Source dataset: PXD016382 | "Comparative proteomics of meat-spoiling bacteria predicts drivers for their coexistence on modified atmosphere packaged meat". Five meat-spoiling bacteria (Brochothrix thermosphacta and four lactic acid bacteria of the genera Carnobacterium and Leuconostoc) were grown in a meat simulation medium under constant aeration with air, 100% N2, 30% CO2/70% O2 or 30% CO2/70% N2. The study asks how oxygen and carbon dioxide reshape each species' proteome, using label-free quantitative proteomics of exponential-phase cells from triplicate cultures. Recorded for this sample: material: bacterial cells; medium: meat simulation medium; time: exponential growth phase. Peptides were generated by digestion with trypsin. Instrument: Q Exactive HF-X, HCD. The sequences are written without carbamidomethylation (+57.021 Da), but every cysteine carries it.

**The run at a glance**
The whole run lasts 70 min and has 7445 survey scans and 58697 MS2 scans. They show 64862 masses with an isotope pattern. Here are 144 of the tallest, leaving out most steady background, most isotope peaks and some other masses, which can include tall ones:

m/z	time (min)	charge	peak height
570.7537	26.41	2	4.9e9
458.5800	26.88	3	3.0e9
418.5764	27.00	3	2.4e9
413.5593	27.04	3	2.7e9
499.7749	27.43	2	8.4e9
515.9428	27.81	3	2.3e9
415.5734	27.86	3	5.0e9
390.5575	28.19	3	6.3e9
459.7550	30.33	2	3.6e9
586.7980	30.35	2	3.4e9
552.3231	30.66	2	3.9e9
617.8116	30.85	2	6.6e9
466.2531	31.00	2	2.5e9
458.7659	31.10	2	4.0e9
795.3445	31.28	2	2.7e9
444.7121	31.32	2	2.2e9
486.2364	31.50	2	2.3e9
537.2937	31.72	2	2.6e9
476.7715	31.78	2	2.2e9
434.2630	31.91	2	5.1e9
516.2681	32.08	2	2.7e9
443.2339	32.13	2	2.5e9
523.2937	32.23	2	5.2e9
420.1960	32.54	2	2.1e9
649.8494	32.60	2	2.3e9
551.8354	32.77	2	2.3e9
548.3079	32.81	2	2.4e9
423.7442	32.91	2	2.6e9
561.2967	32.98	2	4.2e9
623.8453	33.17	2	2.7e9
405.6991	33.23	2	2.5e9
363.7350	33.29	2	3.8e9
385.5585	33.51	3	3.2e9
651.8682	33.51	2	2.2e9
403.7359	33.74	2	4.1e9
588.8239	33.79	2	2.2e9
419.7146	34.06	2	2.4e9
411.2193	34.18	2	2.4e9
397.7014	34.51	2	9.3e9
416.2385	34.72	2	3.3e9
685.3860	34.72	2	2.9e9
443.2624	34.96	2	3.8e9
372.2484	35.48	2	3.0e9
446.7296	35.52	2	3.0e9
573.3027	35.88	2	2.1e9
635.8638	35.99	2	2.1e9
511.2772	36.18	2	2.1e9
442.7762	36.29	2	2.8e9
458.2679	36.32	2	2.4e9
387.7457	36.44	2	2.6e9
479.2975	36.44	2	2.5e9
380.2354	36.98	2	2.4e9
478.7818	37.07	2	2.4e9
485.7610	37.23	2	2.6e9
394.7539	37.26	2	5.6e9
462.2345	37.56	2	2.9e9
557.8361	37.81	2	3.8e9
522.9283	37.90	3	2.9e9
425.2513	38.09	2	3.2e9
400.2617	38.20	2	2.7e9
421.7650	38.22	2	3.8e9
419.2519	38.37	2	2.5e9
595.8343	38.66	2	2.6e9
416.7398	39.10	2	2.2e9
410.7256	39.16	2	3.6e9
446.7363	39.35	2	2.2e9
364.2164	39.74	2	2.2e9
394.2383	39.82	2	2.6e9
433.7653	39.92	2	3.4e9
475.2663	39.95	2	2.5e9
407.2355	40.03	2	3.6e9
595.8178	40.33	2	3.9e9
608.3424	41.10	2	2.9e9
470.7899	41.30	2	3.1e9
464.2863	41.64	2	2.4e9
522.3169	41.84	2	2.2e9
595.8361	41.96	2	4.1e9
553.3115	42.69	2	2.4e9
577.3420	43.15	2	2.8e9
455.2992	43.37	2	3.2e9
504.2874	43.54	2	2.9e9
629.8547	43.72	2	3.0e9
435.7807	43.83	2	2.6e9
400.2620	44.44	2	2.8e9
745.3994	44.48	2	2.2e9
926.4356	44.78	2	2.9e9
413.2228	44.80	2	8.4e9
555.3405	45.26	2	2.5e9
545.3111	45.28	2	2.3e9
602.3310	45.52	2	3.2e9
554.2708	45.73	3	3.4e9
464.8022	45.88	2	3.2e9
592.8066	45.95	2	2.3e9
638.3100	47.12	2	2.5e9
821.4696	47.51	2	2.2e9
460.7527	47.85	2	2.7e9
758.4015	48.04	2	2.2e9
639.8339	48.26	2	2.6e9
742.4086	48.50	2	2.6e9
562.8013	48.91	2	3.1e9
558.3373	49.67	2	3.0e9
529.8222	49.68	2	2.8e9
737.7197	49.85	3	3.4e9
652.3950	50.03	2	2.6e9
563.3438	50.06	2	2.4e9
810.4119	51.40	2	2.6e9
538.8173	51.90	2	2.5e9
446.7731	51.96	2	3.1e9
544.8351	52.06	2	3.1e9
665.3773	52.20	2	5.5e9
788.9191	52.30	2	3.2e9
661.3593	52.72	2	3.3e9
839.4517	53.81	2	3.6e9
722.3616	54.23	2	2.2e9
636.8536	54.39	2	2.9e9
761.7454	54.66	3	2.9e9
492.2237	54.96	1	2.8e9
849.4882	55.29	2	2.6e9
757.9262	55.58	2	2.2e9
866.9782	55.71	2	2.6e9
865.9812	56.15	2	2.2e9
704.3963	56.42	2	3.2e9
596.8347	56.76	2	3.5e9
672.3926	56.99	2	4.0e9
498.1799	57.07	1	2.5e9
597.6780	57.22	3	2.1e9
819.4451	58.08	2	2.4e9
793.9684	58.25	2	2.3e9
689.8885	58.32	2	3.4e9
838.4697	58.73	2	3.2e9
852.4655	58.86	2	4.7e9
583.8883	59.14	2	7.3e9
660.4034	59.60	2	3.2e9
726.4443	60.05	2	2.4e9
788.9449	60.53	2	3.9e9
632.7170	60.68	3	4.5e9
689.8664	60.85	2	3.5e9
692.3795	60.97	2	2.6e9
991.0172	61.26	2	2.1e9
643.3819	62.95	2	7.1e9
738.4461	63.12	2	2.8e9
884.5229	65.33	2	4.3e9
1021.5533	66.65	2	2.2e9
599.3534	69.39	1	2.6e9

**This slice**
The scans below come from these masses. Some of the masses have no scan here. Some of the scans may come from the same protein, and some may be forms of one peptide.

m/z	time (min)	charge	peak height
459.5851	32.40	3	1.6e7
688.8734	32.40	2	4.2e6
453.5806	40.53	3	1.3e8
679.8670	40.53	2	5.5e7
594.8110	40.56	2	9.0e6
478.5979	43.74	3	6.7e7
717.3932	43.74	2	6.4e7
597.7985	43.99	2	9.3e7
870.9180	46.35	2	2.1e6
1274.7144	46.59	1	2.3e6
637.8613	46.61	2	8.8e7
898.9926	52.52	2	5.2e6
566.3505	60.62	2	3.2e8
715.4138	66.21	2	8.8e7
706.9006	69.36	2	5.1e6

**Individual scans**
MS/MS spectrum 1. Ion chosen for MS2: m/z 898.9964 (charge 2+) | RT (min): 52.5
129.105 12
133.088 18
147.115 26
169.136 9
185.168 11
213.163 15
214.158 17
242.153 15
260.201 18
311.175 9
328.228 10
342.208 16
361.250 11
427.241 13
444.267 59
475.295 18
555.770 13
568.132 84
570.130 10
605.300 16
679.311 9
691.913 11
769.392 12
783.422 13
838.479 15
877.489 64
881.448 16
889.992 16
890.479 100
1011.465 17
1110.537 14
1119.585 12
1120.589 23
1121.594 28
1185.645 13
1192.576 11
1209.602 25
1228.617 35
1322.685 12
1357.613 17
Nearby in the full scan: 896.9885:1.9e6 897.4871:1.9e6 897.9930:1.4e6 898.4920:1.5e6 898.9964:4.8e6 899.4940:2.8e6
Peak labels: -
Likeliest peptide: none found

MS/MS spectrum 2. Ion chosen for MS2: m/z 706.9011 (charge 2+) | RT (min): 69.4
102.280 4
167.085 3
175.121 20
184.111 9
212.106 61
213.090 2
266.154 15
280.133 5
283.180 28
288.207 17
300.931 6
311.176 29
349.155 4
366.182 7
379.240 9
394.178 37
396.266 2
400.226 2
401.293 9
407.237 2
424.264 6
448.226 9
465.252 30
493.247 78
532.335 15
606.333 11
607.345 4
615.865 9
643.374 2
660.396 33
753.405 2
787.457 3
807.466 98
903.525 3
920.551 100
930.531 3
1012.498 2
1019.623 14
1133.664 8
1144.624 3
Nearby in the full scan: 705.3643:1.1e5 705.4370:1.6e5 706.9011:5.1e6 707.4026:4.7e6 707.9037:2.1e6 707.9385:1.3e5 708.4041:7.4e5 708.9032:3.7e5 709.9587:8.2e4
Peak labels:
- y1+, 175.121
- y2+, 288.207
- y3+, 401.293
- y4+, 532.335
- y5+, 660.396
- y6+, 807.466
- y7+, 920.551
- y8+, 1019.623
- y9+, 1133.664
- y10++, 615.865
- b3+, 280.133
- b4+, 394.178
- b5+, 493.247
- b6+, 606.333
- b7+, 753.405
- b9+, 1012.498
- y5-NH3+, 643.374
- y7-NH3+, 903.525
- y10-NH3++, 607.345
- a4+, 366.182
- a5+, 465.252
- internal PN-CO, 184.111
- internal PN, 212.106
- internal PNV, 311.176
- internal PNVL, 424.264
Likeliest peptide: [Gln->pyro-Glu]-QAPNVLFQMLLR (almost certain, 99%)

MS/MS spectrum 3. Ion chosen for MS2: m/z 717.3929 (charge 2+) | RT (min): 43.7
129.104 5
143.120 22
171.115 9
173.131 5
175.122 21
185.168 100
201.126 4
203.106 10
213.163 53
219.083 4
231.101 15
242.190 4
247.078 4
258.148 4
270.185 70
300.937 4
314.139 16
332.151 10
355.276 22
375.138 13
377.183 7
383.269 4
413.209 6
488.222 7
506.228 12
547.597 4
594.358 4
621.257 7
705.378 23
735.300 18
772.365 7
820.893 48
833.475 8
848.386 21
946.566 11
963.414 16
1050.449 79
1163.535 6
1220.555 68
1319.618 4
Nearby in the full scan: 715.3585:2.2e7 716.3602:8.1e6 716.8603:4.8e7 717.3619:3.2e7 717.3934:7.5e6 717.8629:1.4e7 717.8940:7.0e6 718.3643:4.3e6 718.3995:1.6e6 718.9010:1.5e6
Peak labels:
- y1+, 175.122
- y6+, 705.378
- y7+, 833.475
- y8+, 946.566
- y11++, 594.358
- b2+, 247.078
- b4+, 375.138
- b5+, 488.222
- a2+, 219.083
Likeliest peptide: DMAGILKPQAAYR (highly likely, 90%)
Likely interfering peptide: IVGISDLNDESDR/2 at m/z 716.86, with b2+ 213.163, b3+ 270.185, y3+ 377.183, b4+ 383.269, y4+ 506.228, y5+ 621.257, y6+ 735.300, y7+ 848.386, y8+ 963.414, y9+ 1050.449, y10+ 1163.535, y11+ 1220.555, y12+ 1319.618

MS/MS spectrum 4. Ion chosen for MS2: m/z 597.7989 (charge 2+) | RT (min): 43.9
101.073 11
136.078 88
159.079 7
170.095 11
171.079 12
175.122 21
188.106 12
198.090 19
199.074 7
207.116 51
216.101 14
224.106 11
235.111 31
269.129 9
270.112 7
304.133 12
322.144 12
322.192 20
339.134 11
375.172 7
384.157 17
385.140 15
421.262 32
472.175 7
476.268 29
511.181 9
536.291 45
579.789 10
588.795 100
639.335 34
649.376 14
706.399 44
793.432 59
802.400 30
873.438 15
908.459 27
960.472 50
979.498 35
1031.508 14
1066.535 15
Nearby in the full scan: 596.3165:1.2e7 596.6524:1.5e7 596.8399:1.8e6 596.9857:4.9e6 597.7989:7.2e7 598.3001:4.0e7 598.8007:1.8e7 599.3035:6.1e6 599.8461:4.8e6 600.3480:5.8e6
Peak labels:
- y1+, 175.122
- y2+, 322.192
- y3+, 421.262
- y4+, 536.291
- y5+, 649.376
- y6+, 706.399
- y7+, 793.432
- y8+, 908.459
- y9+, 979.498
- y10+, 1066.535
- b2+, 216.101
- b2-H2O+, 198.090
- b2-NH3+, 199.074
- b3-H2O+, 269.129
- b3-NH3+, 270.112
- b4-H2O+, 384.157
- b4-NH3+, 385.140
- b5-NH3+, 472.175
- a1+, 101.073
- a2+, 188.106
- parent-H2O++, 588.795
- internal SA, 159.079
Likeliest peptide: QSADSGIDVFR (almost certain, 99%)
Likely interfering peptide: YASAYYGPFR/2 at m/z 597.79, with b2+ 235.111, b3+ 322.144, y4+ 476.268, y5+ 639.335, y6+ 802.400, y7+ 873.438, y8+ 960.472, y9+ 1031.508

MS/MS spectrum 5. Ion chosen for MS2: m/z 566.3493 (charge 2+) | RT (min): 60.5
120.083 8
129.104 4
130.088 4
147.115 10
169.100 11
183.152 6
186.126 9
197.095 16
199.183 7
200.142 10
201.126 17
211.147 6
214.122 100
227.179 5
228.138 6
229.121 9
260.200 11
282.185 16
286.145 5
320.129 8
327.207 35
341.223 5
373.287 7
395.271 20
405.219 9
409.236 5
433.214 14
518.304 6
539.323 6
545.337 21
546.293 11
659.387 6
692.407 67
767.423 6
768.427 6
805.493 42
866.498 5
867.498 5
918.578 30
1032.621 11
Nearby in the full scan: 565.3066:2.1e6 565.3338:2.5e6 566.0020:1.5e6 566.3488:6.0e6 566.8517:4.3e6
Peak labels:
- y1+, 147.115
- y2+, 260.200
- y3+, 373.287
- y5+, 545.337
- y6+, 692.407
- y7+, 805.493
- y8+, 918.578
- y9+, 1032.621
- b2+, 214.122
- b3+, 327.207
- y1-H2O+, 129.104
- y1-NH3+, 130.088
- b2-NH3+, 197.095
- a2+, 186.126
- internal LL-CO, 199.183
- internal NL-CO, 200.142
- internal DI-CO, 201.126
- internal LL, 227.179
- internal NL, 228.138
- internal DI, 229.121
- internal GDI, 286.145
- internal FGD, 320.129
- internal NLL, 341.223
- internal LFGD, 433.214
- imm. F, 120.083
Likeliest peptide: VNLLFGDIIK (almost certain, 99%)

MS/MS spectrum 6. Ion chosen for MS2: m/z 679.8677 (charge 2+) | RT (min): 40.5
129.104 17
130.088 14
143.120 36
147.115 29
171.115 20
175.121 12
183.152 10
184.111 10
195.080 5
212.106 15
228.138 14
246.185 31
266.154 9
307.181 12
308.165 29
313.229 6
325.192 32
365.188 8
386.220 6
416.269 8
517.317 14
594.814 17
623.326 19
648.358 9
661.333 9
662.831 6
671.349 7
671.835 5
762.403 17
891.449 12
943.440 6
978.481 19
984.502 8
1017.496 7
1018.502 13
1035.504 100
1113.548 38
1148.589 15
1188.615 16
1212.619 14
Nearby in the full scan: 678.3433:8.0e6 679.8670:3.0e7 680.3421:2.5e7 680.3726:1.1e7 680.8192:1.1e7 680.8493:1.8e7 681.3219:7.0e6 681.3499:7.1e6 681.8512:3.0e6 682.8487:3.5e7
Peak labels:
- y1+, 147.115
- y2+, 246.185
- y8+, 1018.502
- y10+, 1188.615
- y10++, 594.814
- b2+, 171.115
- b3+, 228.138
- b9+, 984.502
- b10+, 1113.548
- b11+, 1212.619
- y1-H2O+, 129.104
- y1-NH3+, 130.088
- a2+, 143.120
- parent-NH3++, 671.349
Likeliest peptide: AVGLGDRWEEVK (almost certain, 99%)
Likely interfering peptide: NPIGSENMTGLAR/2 at m/z 680.34, with y1+ 175.121, b2+ 212.106, b3+ 325.192, y4+ 416.269, y5+ 517.317, y6+ 648.358, y7+ 762.403, y8+ 891.449, y9+ 978.481, y10+ 1035.504, y11+ 1148.589

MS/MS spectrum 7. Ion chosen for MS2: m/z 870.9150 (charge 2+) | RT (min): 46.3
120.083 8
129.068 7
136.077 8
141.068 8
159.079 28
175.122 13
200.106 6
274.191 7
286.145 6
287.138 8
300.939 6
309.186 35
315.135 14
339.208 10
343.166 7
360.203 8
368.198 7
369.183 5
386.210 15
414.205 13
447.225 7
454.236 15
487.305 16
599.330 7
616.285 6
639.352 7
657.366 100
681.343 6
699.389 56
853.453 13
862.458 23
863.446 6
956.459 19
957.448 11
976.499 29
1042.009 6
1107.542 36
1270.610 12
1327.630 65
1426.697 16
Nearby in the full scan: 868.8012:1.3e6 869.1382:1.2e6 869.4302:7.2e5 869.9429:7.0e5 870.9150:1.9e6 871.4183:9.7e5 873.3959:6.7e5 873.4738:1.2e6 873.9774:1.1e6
Peak labels:
- y1+, 175.122
- y2+, 274.191
- y4+, 487.305
- y6+, 699.389
- y7+, 862.458
- y8+, 976.499
- y9+, 1107.542
- y10+, 1270.610
- y11+, 1327.630
- y12+, 1426.697
- b2+, 129.068
- b4+, 315.135
- b5+, 414.205
- b7-H2O+, 616.285
- a4+, 287.138
- a5+, 386.210
- internal N[Deamidated]AV, 286.145
- internal N[Deamidated]AVG, 343.166
- imm. Y, 136.077
Likeliest peptide: GAN[Deamidated]AVGYMNYPDNVVR (almost certain, 98%)

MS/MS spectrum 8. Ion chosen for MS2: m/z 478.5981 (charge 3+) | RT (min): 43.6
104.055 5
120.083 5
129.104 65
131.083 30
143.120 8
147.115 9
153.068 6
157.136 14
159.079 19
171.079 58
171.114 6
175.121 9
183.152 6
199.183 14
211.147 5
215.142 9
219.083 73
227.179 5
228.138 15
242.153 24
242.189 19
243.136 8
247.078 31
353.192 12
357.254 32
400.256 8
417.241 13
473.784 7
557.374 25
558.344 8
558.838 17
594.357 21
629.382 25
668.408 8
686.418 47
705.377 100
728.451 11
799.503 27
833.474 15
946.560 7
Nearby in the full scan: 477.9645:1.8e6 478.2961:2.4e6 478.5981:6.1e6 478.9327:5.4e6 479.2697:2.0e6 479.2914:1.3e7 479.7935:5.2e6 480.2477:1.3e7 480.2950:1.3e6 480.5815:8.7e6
Same neutral mass as scan 3, in a different charge state and at about the same time. Recurring here: scan 3's b2+, y1+, y6+, y7+, y8+ and y11++.
Peak labels:
- y1+, 175.121
- y6+, 705.377
- y6++, 353.192
- y7+, 833.474
- y7++, 417.241
- y8+, 946.560
- y8++, 473.784
- y10++, 558.838
- y11++, 594.357
- b2+, 247.078
- a2+, 219.083
- internal AGI, 242.153
- imm. M, 104.055
Likeliest peptide: DMAGILKPQAAYR (almost certain, 99%)
Likely interfering peptide: GGLVANVGIR/2 at m/z 478.29, with b3+ 228.138, y5+ 558.344, y6+ 629.382, y7+ 728.451

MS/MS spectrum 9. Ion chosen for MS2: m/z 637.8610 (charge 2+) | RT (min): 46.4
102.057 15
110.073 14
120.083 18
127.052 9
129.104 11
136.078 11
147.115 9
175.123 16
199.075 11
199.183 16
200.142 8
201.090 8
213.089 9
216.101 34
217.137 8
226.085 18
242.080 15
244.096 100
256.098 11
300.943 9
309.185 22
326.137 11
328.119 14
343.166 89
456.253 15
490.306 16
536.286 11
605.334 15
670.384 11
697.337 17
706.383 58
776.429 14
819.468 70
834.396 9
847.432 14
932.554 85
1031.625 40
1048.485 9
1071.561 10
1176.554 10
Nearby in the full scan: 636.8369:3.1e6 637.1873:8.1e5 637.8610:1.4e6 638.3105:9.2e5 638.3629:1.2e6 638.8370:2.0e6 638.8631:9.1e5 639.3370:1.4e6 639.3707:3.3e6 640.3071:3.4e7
Peak labels:
- y1+, 175.123
- y4+, 490.306
- y5+, 605.334
- y6+, 706.383
- y7+, 819.468
- y8+, 932.554
- y9+, 1031.625
- b2+, 244.096
- b3+, 343.166
- b4+, 456.253
- b6+, 670.384
- b2-H2O+, 226.085
- b3-NH3+, 326.137
- a2+, 216.101
- imm. E, 102.057
Likeliest peptide: NEVLLTDTTLR (almost certain, 99%)

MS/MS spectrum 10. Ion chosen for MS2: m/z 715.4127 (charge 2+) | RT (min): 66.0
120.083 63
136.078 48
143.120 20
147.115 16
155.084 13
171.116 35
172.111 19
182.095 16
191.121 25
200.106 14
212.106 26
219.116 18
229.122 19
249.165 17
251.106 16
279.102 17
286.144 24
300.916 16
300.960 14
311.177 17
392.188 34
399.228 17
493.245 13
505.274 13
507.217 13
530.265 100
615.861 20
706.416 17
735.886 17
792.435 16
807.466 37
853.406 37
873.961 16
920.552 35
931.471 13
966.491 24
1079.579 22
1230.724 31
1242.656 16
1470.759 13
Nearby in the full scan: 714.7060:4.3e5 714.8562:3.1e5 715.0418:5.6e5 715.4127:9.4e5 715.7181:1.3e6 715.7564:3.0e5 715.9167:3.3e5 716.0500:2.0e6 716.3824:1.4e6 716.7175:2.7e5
Relative to scan 2, the neutral mass is about 17.02 Da heavier. Recurring here: scan 2's y6+, y7+ and y10++.
Peak labels:
- y6+, 807.466
- y7+, 920.552
- y10+, 1230.724
- y10++, 615.861
- b2+, 200.106
- b2-H2O+, 182.095
- b5-NH3+, 493.245
- a2+, 172.111
- parent-H2O++, 706.416
- internal PNV, 311.177
- imm. F, 120.083
Likeliest peptide: QAPNVLFQMLLR (highly likely, 90%)

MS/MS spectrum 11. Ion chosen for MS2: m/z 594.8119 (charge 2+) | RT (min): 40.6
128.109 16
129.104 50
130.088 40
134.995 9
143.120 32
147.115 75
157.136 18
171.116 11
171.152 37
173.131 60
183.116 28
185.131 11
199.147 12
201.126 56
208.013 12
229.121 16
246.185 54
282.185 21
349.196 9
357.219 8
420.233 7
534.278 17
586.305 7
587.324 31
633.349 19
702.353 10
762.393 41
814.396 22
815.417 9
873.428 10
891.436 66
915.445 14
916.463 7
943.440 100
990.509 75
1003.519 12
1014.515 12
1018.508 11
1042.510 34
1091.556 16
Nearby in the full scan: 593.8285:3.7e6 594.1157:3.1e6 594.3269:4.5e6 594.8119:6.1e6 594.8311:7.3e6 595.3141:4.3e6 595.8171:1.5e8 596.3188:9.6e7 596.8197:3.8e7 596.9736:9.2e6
Relative to scan 6, this peptide measures about 170.11 Da lighter. The two peak together, so the shorter may have broken off the longer in the ion source. Recurring here: scan 6's y1+, y2+ and y8+. Shifted by that mass: scan 6's b9+ to 814.396 (b7+ here), b10+ to 943.440 (b8+ here), b11+ to 1042.510 (b9+ here).
Peak labels:
- y1+, 147.115
- y2+, 246.185
- y8+, 1018.508
- b2+, 171.116
- b7+, 814.396
- b8+, 943.440
- b9+, 1042.510
- y1-H2O+, 129.104
- y1-NH3+, 130.088
- y3-H2O+, 357.219
- a2+, 143.120
- a8+, 915.445
- a9+, 1014.515
- parent-NH3++, 586.305
Likeliest peptide: GLGDRWEEVK (more likely than not, 80%)

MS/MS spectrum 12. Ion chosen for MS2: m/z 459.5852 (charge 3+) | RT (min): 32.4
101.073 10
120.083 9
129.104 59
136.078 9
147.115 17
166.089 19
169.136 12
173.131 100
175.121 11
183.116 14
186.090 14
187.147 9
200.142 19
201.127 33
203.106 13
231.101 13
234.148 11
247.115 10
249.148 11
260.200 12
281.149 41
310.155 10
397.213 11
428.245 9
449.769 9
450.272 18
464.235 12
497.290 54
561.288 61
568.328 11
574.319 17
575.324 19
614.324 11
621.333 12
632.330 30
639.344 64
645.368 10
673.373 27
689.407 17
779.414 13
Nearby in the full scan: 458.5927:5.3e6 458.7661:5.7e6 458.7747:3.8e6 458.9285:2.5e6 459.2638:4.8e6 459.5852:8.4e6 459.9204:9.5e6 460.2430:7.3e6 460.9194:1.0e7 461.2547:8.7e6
Peak labels:
- y1+, 175.121
- y4+, 464.235
- y5+, 561.288
- y5++, 281.149
- b3++, 166.089
- b6+, 632.330
- y5-CH4SO+, 497.290
- y5-CH4SO++, 249.148
- y6-CH4SO+, 568.328
- b6-H2O+, 614.324
Likeliest peptide: SKDITSIAPAM[Oxidation]AR (highly likely, 90%)

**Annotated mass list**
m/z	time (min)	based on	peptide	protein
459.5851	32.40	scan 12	SKDITSIAPAM[Oxidation]AR	Pyruvate carboxylase (A0A1D2LTM3)
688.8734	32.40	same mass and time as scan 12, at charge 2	SKDITSIAPAM[Oxidation]AR	Pyruvate carboxylase (A0A1D2LTM3)
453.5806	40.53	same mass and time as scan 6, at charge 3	AVGLGDRWEEVK	Pyruvate carboxylase (A0A1D2LTM3)
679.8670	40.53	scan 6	AVGLGDRWEEVK	Pyruvate carboxylase (A0A1D2LTM3)
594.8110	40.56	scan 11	GLGDRWEEVK (uncertain)	Pyruvate carboxylase (A0A1D2LTM3), if the peptide is right
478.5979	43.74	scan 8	DMAGILKPQAAYR	Pyruvate carboxylase (A0A1D2LTM3)
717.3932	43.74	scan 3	DMAGILKPQAAYR	Pyruvate carboxylase (A0A1D2LTM3)
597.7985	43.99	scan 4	QSADSGIDVFR	Pyruvate carboxylase (A0A1D2LTM3)
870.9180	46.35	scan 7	GAN[Deamidated]AVGYMNYPDNVVR	Pyruvate carboxylase (A0A1D2LTM3)
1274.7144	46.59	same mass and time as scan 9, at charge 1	NEVLLTDTTLR	Pyruvate carboxylase (A0A1D2LTM3)
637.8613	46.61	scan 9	NEVLLTDTTLR	Pyruvate carboxylase (A0A1D2LTM3)
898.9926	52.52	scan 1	unlabelled	-
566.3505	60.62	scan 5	VNLLFGDIIK	Pyruvate carboxylase (A0A1D2LTM3)
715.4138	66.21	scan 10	QAPNVLFQMLLR	Pyruvate carboxylase (A0A1D2LTM3)
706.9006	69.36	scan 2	[Gln->pyro-Glu]-QAPNVLFQMLLR	Pyruvate carboxylase (A0A1D2LTM3)

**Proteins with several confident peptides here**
- Scans 2, 3, 4, 5, 6, 7, 8, 9, 10 and 12: 8 peptides of Pyruvate carboxylase (CNY62_02285, A0A1D2LTM3). These scans cover residues 530-540, 553-565, 602-629, 634-644, 711-723, 846-857 and 863-872 of its 1144 residues. Scan 11 may belong here too.